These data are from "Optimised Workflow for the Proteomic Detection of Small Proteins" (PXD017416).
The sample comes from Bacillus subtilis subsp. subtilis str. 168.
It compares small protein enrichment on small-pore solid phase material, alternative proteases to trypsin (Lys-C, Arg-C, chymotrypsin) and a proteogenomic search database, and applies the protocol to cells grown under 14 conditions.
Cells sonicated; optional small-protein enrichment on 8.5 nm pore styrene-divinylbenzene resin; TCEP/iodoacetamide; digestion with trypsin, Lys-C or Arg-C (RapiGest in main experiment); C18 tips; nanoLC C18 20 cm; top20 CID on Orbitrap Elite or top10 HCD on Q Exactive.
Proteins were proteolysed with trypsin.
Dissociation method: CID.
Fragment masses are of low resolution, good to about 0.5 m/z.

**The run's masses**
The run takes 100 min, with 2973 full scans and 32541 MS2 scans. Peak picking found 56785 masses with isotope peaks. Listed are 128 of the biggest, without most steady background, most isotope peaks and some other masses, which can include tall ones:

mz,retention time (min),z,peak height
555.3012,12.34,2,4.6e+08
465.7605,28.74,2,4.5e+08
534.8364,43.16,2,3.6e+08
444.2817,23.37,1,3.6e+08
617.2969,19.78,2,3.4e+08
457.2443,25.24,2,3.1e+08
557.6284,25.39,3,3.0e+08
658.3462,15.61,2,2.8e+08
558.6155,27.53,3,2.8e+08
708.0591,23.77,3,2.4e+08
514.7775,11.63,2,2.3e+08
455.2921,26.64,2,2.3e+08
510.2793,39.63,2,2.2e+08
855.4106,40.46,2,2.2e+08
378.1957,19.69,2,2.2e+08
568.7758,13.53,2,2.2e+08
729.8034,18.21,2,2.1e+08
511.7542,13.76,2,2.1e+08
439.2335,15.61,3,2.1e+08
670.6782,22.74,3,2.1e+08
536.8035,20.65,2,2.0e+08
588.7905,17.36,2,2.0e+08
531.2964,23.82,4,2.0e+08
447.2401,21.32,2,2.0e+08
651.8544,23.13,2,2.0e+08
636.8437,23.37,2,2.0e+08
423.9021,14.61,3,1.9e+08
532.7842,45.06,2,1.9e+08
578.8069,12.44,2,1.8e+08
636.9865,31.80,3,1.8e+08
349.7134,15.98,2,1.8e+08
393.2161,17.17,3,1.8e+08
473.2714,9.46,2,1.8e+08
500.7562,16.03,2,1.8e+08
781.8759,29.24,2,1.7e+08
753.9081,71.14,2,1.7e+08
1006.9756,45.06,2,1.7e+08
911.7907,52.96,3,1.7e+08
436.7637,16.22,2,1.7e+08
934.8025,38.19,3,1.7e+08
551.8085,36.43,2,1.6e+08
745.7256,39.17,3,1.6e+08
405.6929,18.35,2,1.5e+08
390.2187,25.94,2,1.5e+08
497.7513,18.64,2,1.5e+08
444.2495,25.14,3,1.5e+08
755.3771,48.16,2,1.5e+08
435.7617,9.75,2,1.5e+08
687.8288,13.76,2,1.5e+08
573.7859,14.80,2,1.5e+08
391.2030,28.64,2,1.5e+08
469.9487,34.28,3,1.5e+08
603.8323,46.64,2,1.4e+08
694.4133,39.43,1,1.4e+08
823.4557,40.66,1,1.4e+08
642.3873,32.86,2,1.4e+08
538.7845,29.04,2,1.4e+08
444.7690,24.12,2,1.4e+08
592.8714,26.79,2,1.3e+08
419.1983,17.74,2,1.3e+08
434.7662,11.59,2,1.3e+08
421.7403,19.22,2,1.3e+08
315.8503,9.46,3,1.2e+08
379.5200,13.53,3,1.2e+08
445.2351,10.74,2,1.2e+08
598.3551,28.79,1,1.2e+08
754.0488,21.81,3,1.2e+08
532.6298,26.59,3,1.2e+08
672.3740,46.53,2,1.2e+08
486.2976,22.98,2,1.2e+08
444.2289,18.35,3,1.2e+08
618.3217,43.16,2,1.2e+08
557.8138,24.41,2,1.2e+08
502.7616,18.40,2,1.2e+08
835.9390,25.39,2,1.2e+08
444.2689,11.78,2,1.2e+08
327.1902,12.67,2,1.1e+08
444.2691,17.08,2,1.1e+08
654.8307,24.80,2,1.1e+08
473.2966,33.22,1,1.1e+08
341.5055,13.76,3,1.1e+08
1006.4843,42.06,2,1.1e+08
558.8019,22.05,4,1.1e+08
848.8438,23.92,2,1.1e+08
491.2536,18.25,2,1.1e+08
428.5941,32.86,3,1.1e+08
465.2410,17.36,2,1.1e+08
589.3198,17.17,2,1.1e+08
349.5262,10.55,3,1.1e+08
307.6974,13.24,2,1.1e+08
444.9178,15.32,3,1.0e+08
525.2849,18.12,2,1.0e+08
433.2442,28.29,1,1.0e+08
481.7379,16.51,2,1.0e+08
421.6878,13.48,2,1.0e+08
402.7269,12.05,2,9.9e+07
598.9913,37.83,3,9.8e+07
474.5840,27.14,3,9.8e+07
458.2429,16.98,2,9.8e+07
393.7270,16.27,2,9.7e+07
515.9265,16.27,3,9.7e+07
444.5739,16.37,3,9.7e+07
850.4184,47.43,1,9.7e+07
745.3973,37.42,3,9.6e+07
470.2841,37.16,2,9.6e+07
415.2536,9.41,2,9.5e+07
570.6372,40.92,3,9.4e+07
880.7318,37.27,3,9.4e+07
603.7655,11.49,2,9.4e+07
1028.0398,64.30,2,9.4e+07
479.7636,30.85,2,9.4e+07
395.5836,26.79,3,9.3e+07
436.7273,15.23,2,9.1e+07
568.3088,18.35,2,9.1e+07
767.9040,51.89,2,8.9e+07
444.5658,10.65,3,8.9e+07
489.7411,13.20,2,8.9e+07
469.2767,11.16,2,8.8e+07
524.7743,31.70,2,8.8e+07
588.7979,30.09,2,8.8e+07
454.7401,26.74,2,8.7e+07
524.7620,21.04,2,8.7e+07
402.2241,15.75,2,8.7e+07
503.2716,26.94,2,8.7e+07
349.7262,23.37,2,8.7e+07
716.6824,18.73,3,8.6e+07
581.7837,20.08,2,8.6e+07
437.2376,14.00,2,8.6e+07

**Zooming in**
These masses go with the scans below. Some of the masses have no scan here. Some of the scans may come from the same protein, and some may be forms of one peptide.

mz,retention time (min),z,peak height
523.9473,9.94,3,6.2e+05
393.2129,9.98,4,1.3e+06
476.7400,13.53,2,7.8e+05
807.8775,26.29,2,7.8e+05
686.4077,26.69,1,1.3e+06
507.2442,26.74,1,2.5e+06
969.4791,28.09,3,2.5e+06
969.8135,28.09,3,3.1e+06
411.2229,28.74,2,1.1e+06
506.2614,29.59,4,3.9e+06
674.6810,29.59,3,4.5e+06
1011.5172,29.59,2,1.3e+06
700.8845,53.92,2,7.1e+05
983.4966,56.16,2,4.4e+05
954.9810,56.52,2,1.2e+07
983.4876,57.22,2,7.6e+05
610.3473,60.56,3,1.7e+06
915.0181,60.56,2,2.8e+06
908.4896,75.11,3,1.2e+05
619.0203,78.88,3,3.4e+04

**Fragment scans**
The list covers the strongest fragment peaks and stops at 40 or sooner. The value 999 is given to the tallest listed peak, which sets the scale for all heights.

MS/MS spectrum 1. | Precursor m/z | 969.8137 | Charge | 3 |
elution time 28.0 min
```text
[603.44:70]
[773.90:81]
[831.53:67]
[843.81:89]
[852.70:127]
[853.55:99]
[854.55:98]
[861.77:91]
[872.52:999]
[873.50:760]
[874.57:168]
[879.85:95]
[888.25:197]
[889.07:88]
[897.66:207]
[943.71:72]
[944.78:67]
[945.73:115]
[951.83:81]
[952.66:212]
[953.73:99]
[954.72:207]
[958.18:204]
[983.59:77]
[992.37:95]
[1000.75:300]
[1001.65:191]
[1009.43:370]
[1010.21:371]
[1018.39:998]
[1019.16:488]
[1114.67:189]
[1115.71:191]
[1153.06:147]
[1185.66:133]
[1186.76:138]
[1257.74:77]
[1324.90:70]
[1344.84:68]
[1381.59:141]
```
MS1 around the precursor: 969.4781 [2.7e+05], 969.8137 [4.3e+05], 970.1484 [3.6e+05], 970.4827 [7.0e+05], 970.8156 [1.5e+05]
Identified fragments:
m/z 603.44: y7
m/z 872.52: y10
m/z 1000.75: y11
m/z 1114.67: y12
m/z 1185.66: y13
m/z 888.25: y20²⁺
m/z 897.66: b18²⁺
m/z 954.72: b19²⁺
m/z 1018.39: b20²⁺
m/z 1153.06: b23²⁺
m/z 1324.90: b28²⁺
m/z 1381.59: b29²⁺
m/z 983.59: y11-NH3
m/z 1115.71: b10-H2O
m/z 945.73: b19-H2O²⁺
m/z 1001.65: y11 M+1
Best candidate: IGSNLYRESLN[+0.9840]SGTASAANQPGDGGTGALK
Assignment confidence: 0.25
Other contenders: IGSN[+0.9840]LYRESLNSGTASAANQPGDGGTGALK [0.20]; IGSNLYRESLNSGTASAANQPGDGGTGALK at M+1 [0.10]; IGSNLYRESLNSGTASAAN[+0.9840]QPGDGGTGALK [0.10]

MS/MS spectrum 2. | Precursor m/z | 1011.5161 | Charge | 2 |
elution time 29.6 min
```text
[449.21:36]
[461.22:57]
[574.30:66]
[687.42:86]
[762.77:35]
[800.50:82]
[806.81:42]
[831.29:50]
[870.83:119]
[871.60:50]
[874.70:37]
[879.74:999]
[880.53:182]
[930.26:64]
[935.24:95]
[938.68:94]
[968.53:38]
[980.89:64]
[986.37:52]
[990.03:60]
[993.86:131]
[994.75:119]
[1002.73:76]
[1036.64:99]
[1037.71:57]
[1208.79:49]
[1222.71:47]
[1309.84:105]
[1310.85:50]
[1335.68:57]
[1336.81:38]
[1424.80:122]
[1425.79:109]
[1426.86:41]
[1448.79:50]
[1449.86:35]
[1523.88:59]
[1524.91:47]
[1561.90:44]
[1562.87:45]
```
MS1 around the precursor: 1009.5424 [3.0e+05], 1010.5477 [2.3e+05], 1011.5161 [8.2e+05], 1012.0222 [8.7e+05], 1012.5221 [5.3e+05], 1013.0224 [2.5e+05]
Identified fragments:
m/z 461.22: y4
m/z 574.30: y5
m/z 687.42: y6
m/z 800.50: y7
m/z 1036.64: y9
m/z 1208.79: y11
m/z 1309.84: y12
m/z 1424.80: y13
m/z 1523.88: y14
m/z 879.74: y16²⁺
m/z 986.37: b9
m/z 1222.71: b11
m/z 1335.68: b12
m/z 1448.79: b13
m/z 1561.90: b14
m/z 938.68: b17²⁺
m/z 968.53: b9-H2O
m/z 1002.73: parent-H2O²⁺
m/z 1037.71: y9 M+1
m/z 1310.85: y12 M+1
m/z 1336.81: b12 M+1
m/z 1425.79: y13 M+1
m/z 1449.86: b13 M+1
m/z 1524.91: y14 M+1
m/z 1562.87: b14 M+1
Best candidate: YTPHVDTGDHVIIINAEK
Assignment confidence: 0.99
Other contenders: none

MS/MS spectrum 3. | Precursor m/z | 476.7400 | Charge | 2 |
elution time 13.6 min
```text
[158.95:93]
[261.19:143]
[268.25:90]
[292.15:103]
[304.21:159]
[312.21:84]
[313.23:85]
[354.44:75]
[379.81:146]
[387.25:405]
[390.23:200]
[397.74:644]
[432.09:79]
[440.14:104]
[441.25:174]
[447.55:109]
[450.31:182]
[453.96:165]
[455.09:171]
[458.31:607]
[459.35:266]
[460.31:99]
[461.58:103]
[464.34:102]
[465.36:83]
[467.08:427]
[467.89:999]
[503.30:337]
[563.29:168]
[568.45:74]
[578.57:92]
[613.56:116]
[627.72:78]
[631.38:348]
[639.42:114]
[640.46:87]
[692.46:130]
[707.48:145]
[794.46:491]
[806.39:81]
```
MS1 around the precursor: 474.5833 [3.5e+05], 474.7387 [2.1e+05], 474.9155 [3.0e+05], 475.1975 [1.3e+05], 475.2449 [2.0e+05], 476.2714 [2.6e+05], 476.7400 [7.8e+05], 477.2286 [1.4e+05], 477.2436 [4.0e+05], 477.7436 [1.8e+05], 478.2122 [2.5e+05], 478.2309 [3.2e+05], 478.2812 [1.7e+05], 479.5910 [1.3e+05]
Identified fragments:
m/z 261.19: y2
m/z 390.23: y3
m/z 503.30: y4
m/z 631.38: y5
m/z 794.46: y6
m/z 397.74: y6²⁺
m/z 441.25: y7²⁺
m/z 450.31: b4
m/z 563.29: b5
m/z 692.46: b6
m/z 806.39: b7
m/z 304.21: b3-H2O
m/z 467.89: parent-H2O²⁺
Best candidate: ASYQLENK
Assignment confidence: 0.99
Other contenders: none

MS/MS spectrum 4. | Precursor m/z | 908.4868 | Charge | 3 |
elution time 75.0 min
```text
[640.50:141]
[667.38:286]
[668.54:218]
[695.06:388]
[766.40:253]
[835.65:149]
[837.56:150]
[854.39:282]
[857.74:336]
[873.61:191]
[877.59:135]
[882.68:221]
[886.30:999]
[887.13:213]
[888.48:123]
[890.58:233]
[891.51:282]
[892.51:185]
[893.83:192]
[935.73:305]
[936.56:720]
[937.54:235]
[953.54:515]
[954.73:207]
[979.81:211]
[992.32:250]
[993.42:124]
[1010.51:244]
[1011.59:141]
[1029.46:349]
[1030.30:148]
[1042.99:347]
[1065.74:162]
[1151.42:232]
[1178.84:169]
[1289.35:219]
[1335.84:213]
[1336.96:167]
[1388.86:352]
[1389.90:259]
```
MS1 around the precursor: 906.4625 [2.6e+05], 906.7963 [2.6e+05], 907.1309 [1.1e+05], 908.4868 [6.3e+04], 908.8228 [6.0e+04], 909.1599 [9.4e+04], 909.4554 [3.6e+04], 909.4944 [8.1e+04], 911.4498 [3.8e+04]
Identified fragments:
m/z 667.38: y5
m/z 766.40: y6
m/z 936.56: y8
m/z 1065.74: y9
m/z 1178.84: y10
m/z 1388.86: y12
m/z 695.06: y12²⁺
m/z 857.74: y15²⁺
m/z 886.30: y16²⁺
m/z 935.73: y17²⁺
m/z 992.32: y18²⁺
m/z 1042.99: y19²⁺
m/z 640.50: b6
m/z 854.39: b8
m/z 953.54: b9
m/z 1010.51: b10
m/z 1335.84: b13
m/z 979.81: b19²⁺
m/z 1029.46: b20²⁺
m/z 1151.42: b22²⁺
m/z 837.56: b8-NH3
m/z 1289.35: b24²⁺ or y24-H2O²⁺
m/z 937.54: y8 M+1
m/z 954.73: b9 M+1
m/z 1011.59: b10 M+1
m/z 1336.96: b13 M+1
m/z 1389.90: y12 M+1
Best candidate: QNQVGLTIVGPEVPLIEGLVDEFEK
Assignment confidence: 0.90
Other contenders: none

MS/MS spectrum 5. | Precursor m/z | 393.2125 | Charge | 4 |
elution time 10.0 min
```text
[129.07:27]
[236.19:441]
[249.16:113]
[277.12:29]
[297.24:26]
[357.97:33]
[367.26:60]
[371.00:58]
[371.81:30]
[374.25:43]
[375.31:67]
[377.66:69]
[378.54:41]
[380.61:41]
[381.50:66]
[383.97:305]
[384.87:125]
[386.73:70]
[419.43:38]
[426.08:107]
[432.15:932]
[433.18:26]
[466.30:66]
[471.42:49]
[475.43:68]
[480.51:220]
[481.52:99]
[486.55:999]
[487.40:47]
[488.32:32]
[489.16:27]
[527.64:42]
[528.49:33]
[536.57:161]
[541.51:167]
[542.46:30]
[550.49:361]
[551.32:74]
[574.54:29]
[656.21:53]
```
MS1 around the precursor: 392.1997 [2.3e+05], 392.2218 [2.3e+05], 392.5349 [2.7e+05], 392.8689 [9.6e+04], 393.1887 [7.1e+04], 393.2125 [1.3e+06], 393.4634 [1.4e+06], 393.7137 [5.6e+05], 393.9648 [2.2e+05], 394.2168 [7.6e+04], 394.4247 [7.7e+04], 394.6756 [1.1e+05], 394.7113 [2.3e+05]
Identified fragments:
m/z 374.25: y4
m/z 471.42: y5
m/z 236.19: y5²⁺
m/z 419.43: y8²⁺
m/z 432.15: y11³⁺
m/z 486.55: y12³⁺
m/z 277.12: b2
m/z 550.49: b8²⁺
m/z 129.07: y1-H2O
m/z 426.08: y11-H2O³⁺
m/z 480.51: y12-H2O³⁺
m/z 541.51: b8-H2O²⁺
m/z 249.16: a2
Best candidate: IYYRHTQHPGGLK
Assignment confidence: 0.99
Other contenders: none

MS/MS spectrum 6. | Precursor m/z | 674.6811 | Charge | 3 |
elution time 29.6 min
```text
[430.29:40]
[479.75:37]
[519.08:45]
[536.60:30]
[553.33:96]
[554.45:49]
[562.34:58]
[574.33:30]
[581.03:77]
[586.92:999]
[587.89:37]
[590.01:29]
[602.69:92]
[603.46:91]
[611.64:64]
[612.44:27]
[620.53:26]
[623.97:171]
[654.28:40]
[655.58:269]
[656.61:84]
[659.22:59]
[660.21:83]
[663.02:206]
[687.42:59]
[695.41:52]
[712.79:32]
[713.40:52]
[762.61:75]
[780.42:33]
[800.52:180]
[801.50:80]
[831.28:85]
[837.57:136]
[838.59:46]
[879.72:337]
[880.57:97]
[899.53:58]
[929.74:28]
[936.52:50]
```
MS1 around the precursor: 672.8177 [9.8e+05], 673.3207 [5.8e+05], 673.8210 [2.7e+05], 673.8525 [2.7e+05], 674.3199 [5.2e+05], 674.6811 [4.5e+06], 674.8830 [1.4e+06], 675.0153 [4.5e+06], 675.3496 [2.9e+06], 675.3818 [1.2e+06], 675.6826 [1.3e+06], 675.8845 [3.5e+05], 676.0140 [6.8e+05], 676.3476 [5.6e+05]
The same neutral mass as scan 2, at another charge and at about the same time. The peaks in common include that scan's y5, y6, y7 and y16²⁺.
Identified fragments:
m/z 574.33: y5
m/z 687.42: y6
m/z 800.52: y7
m/z 899.53: y8
m/z 519.08: y9²⁺
m/z 655.58: y12²⁺
m/z 762.61: y14²⁺
m/z 831.28: y15²⁺
m/z 879.72: y16²⁺
m/z 586.92: y16³⁺
m/z 713.40: b6
m/z 562.34: b10²⁺
m/z 695.41: b6-H2O
m/z 801.50: y7 M+1
Best candidate: YTPHVDTGDHVIIINAEK
Assignment confidence: 0.99
Other contenders: none

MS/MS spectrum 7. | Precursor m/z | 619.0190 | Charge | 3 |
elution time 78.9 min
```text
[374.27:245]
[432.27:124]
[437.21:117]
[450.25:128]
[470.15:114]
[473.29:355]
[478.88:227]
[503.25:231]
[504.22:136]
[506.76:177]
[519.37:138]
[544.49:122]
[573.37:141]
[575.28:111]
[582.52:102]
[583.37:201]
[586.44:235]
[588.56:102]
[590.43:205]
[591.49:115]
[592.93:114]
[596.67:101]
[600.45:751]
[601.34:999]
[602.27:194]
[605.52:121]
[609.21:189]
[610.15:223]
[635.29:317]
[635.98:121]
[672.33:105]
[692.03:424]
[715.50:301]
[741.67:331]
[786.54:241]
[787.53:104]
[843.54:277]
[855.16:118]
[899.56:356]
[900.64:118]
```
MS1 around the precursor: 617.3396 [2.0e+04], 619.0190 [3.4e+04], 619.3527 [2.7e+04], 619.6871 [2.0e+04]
Identified fragments:
m/z 374.27: y3
m/z 473.29: y4
m/z 586.44: y5
m/z 715.50: y6
m/z 843.54: y7
m/z 478.88: y8²⁺
m/z 786.54: b7
m/z 899.56: b8
m/z 450.25: b8²⁺
m/z 506.76: b9²⁺
m/z 635.29: b11²⁺
m/z 692.03: b12²⁺
m/z 741.67: b13²⁺
m/z 855.16: b15²⁺
m/z 787.53: b7 M+1
m/z 900.64: b8 M+1
Best candidate: [+26.0157]-IITTSDEILQELVNLK
Assignment confidence: 0.35
Other contenders: none

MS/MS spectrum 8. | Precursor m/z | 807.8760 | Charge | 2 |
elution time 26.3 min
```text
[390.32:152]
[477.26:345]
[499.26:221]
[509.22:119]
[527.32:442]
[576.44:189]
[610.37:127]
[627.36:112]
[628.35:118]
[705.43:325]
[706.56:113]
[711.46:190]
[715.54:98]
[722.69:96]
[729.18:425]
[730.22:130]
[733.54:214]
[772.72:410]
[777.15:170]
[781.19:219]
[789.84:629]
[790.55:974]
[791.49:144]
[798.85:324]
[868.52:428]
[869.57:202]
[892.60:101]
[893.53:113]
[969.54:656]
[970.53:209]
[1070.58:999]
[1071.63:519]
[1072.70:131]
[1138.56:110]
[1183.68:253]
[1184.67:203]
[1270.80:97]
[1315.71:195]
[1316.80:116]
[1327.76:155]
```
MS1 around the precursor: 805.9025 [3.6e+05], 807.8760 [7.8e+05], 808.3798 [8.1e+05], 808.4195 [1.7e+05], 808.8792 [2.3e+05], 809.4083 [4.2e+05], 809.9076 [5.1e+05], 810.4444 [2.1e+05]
Identified fragments:
m/z 390.32: y4
m/z 477.26: y5
m/z 576.44: y6
m/z 705.43: y7
m/z 868.52: y8
m/z 969.54: y9
m/z 1070.58: y10
m/z 1183.68: y11
m/z 1270.80: y12
m/z 1327.76: y13
m/z 729.18: y14²⁺
m/z 1138.56: b11
m/z 527.32: b6-H2O
m/z 628.35: b7-H2O
m/z 798.85: parent-H2O²⁺
m/z 706.56: y7 M+1
m/z 869.57: y8 M+1
m/z 970.53: y9 M+1
m/z 1071.63: y10 M+1
m/z 1184.67: y11 M+1
Best candidate: GTEGSLTTYEVSGADK
Assignment confidence: 0.99
Other contenders: none

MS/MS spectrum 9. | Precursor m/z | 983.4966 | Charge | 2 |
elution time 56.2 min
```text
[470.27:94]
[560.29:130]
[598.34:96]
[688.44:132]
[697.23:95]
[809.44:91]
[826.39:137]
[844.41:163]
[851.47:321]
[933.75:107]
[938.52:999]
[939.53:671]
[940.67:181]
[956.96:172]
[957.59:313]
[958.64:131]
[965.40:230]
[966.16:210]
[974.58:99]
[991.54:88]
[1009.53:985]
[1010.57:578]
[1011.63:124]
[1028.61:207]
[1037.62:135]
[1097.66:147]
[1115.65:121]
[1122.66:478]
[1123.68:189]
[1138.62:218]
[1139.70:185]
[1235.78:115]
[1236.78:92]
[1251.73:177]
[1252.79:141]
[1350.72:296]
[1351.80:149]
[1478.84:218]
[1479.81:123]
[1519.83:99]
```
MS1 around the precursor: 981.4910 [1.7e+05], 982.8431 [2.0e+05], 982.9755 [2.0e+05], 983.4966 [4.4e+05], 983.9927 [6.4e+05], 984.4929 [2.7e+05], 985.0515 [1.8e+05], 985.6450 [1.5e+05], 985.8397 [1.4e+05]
Identified fragments:
m/z 560.29: y4
m/z 688.44: y5
m/z 851.47: y6
m/z 938.52: y7
m/z 1009.53: y8
m/z 1122.66: y9
m/z 1235.78: y10
m/z 1350.72: y11
m/z 1478.84: y12
m/z 844.41: b8
m/z 957.59: b9
m/z 1028.61: b10
m/z 1115.65: b11
m/z 1519.83: b14
m/z 991.54: y8-H2O
m/z 470.27: b5-H2O
m/z 598.34: b6-H2O
m/z 826.39: b8-H2O
m/z 1097.66: b11-H2O
m/z 974.58: parent-H2O²⁺
m/z 939.53: y7 M+1
m/z 958.64: b9 M+1
m/z 1010.57: y8 M+1
m/z 1123.68: y9 M+1
m/z 1236.78: y10 M+1
m/z 1351.80: y11 M+1
m/z 1479.81: y12 M+1
Best candidate: DTGTIQDLLASYQLE[+57.0215]NK
Assignment confidence: 0.70
Other contenders: none

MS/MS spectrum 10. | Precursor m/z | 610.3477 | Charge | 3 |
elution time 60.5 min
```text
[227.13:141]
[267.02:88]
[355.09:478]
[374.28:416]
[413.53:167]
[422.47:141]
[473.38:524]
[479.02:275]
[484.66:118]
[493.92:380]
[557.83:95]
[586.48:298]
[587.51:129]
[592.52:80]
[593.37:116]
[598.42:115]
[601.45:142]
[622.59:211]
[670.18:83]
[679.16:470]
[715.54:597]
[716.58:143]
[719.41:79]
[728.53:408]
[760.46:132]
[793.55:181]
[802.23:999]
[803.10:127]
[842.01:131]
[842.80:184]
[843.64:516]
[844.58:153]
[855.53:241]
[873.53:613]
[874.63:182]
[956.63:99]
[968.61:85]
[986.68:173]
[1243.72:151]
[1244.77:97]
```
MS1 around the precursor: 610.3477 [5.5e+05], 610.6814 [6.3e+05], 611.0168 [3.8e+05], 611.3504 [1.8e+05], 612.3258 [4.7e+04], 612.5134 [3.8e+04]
Identified fragments:
m/z 374.28: y3
m/z 473.38: y4
m/z 586.48: y5
m/z 715.54: y6
m/z 843.64: y7
m/z 422.47: y7²⁺
m/z 956.63: y8
m/z 479.02: y8²⁺
m/z 802.23: y14²⁺
m/z 227.13: b2
m/z 760.46: b7
m/z 873.53: b8
m/z 986.68: b9
m/z 493.92: b9²⁺
m/z 557.83: b10²⁺
m/z 1243.72: b11
m/z 622.59: b11²⁺
m/z 679.16: b12²⁺
m/z 728.53: b13²⁺
m/z 842.01: b15²⁺
m/z 855.53: b8-H2O
m/z 968.61: b9-H2O
m/z 670.18: b12-H2O²⁺
m/z 719.41: b13-H2O²⁺
m/z 587.51: y5 M+1
m/z 716.58: y6 M+1
m/z 844.58: y7 M+1
m/z 874.63: b8 M+1
m/z 1244.77: b11 M+1
Best candidate: IITTSDEILQELVNLK
Assignment confidence: 0.99
Other contenders: none

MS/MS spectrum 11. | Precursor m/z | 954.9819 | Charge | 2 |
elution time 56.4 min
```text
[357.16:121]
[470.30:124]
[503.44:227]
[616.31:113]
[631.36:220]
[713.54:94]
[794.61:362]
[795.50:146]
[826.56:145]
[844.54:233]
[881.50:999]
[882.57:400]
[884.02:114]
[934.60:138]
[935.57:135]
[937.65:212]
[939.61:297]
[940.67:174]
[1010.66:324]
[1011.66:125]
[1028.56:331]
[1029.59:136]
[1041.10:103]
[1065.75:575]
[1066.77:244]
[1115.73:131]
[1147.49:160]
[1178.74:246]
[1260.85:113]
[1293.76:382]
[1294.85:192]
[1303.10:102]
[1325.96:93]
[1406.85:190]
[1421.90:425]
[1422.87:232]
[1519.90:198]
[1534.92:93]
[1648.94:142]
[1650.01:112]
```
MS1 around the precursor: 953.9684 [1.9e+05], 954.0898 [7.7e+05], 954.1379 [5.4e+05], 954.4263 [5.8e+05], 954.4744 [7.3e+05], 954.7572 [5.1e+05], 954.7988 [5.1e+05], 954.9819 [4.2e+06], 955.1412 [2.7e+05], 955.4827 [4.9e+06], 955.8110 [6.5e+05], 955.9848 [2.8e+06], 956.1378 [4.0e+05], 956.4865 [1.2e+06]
Against scan 3, this peptide measures about 956.48 Da heavier. The peaks in common include that scan's y4, y5 and y6. Moved by the same mass: that scan's b4 to 1406.85 (b13 here), b5 to 1519.90 (b14 here), b6 to 1648.94 (b15 here).
Identified fragments:
m/z 503.44: y4
m/z 631.36: y5
m/z 794.61: y6
m/z 881.50: y7
m/z 1065.75: y9
m/z 1178.74: y10
m/z 1293.76: y11
m/z 1421.90: y12
m/z 1534.92: y13
m/z 616.31: b6
m/z 844.54: b8
m/z 1028.56: b10
m/z 1115.73: b11
m/z 1406.85: b13
m/z 1519.90: b14
m/z 1648.94: b15
m/z 934.60: y8-H2O
m/z 357.16: b4-H2O
m/z 470.30: b5-H2O
m/z 713.54: b7-H2O
m/z 826.56: b8-H2O
m/z 939.61: b9-H2O
m/z 1010.66: b10-H2O
m/z 795.50: y6 M+1
m/z 882.57: y7 M+1
m/z 940.67: b9-H2O M+1
m/z 1029.59: b10 M+1
m/z 1066.77: y9 M+1
m/z 1294.85: y11 M+1
m/z 1422.87: y12 M+1
m/z 1650.01: b15 M+1
Best candidate: DTGTIQDLLASYQLENK
Assignment confidence: 0.99
Other contenders: none

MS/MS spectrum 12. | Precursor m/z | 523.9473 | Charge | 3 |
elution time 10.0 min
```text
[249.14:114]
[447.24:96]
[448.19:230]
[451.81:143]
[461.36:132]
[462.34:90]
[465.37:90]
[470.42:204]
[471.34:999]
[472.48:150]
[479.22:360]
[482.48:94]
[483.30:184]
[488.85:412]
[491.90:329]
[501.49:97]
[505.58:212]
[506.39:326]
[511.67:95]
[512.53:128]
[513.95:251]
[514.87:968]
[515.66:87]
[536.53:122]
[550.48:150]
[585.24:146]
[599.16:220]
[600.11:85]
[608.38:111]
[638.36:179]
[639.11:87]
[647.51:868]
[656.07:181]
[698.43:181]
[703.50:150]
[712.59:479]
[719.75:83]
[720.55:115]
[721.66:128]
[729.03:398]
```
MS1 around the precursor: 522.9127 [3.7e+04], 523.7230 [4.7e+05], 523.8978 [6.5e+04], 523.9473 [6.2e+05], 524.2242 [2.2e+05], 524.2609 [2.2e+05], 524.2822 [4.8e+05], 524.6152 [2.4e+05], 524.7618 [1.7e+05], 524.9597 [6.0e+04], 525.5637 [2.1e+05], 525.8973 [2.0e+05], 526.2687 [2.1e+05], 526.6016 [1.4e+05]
Identified fragments:
m/z 471.34: y5
m/z 608.38: y6
m/z 647.51: y11²⁺
m/z 729.03: y12²⁺
m/z 550.48: b8²⁺
m/z 599.16: b9²⁺
m/z 656.07: b11²⁺
m/z 712.59: b12²⁺
m/z 249.14: a2
m/z 472.48: y5 M+1
Best candidate: IYYRHTQHPGGLK
Assignment confidence: 0.99
Other contenders: none

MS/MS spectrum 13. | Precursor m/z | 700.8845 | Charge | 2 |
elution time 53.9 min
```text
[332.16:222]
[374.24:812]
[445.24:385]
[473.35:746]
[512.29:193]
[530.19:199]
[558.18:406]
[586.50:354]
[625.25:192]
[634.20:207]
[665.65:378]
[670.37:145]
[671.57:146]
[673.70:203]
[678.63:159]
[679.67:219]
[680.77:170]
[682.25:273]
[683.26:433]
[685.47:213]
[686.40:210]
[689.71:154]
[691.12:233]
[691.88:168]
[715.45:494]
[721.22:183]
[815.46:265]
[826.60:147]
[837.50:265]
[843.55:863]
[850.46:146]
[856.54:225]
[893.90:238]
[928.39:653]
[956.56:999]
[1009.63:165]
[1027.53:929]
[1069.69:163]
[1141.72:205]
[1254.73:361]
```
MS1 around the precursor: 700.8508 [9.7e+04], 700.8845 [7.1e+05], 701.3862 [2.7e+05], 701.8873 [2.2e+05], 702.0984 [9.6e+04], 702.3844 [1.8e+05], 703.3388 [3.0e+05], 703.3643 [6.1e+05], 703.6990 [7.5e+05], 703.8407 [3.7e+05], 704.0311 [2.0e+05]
Compared with scan 10, the neutral mass is about 428.27 Da lighter. The peaks in common include scan 10's y3, y4, y5, y6, y7 and y8. Moved by the same mass: that scan's b7 to 332.16 (b3 here), b8 to 445.24 (b4 here), b9 to 558.18 (b5 here), b11 to 815.46 (b7 here).
Identified fragments:
m/z 374.24: y3
m/z 473.35: y4
m/z 586.50: y5
m/z 715.45: y6
m/z 843.55: y7
m/z 956.56: y8
m/z 1069.69: y9
m/z 332.16: b3
m/z 445.24: b4
m/z 558.18: b5
m/z 686.40: b6
m/z 815.46: b7
m/z 928.39: b8
m/z 1027.53: b9
m/z 1141.72: b10
m/z 1254.73: b11
m/z 826.60: y7-NH3
m/z 1009.63: b9-H2O
Best candidate: SDEILQELVNLK
Assignment confidence: 0.99
Other contenders: none

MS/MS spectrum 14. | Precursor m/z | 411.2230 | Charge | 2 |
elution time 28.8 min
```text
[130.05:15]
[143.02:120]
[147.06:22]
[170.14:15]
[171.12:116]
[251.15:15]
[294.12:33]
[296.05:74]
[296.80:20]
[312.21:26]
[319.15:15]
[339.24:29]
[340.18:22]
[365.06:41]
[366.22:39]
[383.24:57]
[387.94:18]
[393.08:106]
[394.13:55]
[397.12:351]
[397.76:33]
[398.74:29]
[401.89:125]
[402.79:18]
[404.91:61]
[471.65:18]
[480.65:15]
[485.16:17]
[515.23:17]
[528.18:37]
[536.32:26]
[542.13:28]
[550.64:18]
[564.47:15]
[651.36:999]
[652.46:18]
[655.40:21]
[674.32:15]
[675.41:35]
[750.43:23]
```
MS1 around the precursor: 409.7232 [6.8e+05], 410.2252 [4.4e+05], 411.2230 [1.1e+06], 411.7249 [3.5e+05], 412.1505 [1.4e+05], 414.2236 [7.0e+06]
Identified fragments:
m/z 147.06: y1
m/z 294.12: y2
m/z 536.32: y4
m/z 651.36: y5
m/z 750.43: y6
m/z 171.12: b2
m/z 528.18: b5
m/z 675.41: b6
m/z 397.12: b4-H2O
m/z 143.02: a2
m/z 401.89: parent-H2O²⁺
m/z 652.46: y5 M+1
Best candidate: AVDEIFK
Assignment confidence: 0.98
Other contenders: none

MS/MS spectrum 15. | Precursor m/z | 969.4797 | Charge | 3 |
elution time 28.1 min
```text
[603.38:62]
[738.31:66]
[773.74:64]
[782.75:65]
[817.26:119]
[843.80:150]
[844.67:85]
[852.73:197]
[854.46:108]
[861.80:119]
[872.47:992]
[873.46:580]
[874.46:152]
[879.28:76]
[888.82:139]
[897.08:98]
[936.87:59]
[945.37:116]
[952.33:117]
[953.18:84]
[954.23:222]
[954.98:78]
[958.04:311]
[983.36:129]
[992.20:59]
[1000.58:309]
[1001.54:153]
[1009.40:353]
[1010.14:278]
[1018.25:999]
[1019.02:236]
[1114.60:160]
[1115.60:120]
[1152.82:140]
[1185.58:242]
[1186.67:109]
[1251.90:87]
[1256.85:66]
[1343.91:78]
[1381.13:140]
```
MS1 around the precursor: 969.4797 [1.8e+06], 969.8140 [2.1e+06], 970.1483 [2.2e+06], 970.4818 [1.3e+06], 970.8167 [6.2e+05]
Identified fragments:
m/z 603.38: y7
m/z 872.47: y10
m/z 1000.58: y11
m/z 1114.60: y12
m/z 1185.58: y13
m/z 1256.85: y14
m/z 1343.91: y15
m/z 782.75: b15²⁺
m/z 861.80: b17²⁺
m/z 897.08: b18²⁺
m/z 954.23: b19²⁺
m/z 1018.25: b20²⁺
m/z 1152.82: b23²⁺
m/z 1381.13: b29²⁺
m/z 854.46: y10-H2O
m/z 852.73: b17-H2O²⁺
m/z 1009.40: b20-H2O²⁺ or b20-NH3²⁺
m/z 873.46: y10 M+1
m/z 1001.54: y11 M+1
m/z 1186.67: y13 M+1
Best candidate: IGSNLYRESLNSGTASAANQPGDGGTGALK
Assignment confidence: 0.90
Other contenders: none

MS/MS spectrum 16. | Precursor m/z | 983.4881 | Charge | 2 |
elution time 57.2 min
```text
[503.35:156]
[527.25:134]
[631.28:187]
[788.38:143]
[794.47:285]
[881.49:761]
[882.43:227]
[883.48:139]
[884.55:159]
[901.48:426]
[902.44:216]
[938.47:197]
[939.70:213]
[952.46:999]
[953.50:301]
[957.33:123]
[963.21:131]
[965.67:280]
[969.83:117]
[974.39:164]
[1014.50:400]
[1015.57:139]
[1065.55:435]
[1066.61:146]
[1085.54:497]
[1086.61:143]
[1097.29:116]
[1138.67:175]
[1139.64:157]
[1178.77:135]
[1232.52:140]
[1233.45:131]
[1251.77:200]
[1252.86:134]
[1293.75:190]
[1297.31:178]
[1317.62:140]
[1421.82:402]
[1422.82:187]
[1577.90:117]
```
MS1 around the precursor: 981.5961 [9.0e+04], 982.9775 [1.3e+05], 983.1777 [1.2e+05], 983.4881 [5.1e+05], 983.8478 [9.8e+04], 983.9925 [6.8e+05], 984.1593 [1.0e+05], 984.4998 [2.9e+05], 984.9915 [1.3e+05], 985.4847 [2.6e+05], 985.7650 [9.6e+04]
Identified fragments:
m/z 503.35: y4
m/z 631.28: y5
m/z 794.47: y6
m/z 881.49: y7
m/z 952.46: y8
m/z 1065.55: y9
m/z 1178.77: y10
m/z 1293.75: y11
m/z 1421.82: y12
m/z 788.38: b7
m/z 901.48: b8
m/z 1014.50: b9
m/z 1085.54: b10
m/z 527.25: b5-H2O
m/z 884.55: b8-NH3
m/z 1317.62: b12-H2O
m/z 974.39: parent-H2O²⁺
m/z 882.43: y7 M+1
m/z 902.44: b8 M+1
m/z 953.50: y8 M+1
m/z 1015.57: b9 M+1
m/z 1066.61: y9 M+1
m/z 1086.61: b10 M+1
m/z 1422.82: y12 M+1
Best candidate: [+57.0215]-DTGTIQDLLASYQLENK
Assignment confidence: 0.45
Other contenders: D[+57.0215]TGTIQDLLASYQLENK [0.20]
The fragments leave the site open.

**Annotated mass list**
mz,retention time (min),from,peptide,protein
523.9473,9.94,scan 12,IYYRHTQHPGGLK,rplM
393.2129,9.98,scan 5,IYYRHTQHPGGLK,rplM
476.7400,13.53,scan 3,ASYQLENK,thiS
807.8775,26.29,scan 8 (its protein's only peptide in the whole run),GTEGSLTTYEVSGADK,ymfM (rests on one peptide)
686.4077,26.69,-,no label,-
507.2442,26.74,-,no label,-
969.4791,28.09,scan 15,IGSNLYRESLNSGTASAANQPGDGGTGALK,flgG
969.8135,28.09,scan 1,IGSNLYRESLN[+0.9840]SGTASAANQPGDGGTGALK (only a guess),"flgG, if the peptide is right"
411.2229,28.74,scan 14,AVDEIFK,purD
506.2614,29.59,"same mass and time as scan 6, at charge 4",YTPHVDTGDHVIIINAEK,rplM
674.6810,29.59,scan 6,YTPHVDTGDHVIIINAEK,rplM
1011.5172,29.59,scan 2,YTPHVDTGDHVIIINAEK,rplM
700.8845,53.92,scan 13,SDEILQELVNLK,flgG
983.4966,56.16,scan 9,DTGTIQDLLASYQLE[+57.0215]NK (uncertain),"thiS, if the peptide is right"
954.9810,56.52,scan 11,DTGTIQDLLASYQLENK,thiS
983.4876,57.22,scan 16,[+57.0215]-DTGTIQDLLASYQLENK (only a guess),"thiS, if the peptide is right"
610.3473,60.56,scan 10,IITTSDEILQELVNLK,flgG
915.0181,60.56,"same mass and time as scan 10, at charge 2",IITTSDEILQELVNLK,flgG
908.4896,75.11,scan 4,QNQVGLTIVGPEVPLIEGLVDEFEK,purD
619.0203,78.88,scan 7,[+26.0157]-IITTSDEILQELVNLK (only a guess),"flgG, if the peptide is right"

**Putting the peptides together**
- Scans 2, 5, 6 and 12: 2 peptides of Large ribosomal subunit protein uL13 (rplM, P70974). These scans cover residues 45-62 and 74-86 of its 145 residues.
- Scans 3 and 11: 2 peptides of Sulfur carrier protein ThiS (thiS, O31617). These scans cover residues 14-30 of its 66 residues. Scans 9 and 16 may belong here too.
- Scans 4 and 14: 2 peptides of Phosphoribosylamine--glycine ligase (purD, P12039). These scans cover residues 60-84 and 397-403 of its 422 residues.
- Scans 10, 13 and 15: 3 peptides of Flagellar basal-body rod protein FlgG (flgG, P23446). These scans cover residues 188-217 and 248-263 of its 264 residues. Scans 1 and 7 may belong here too.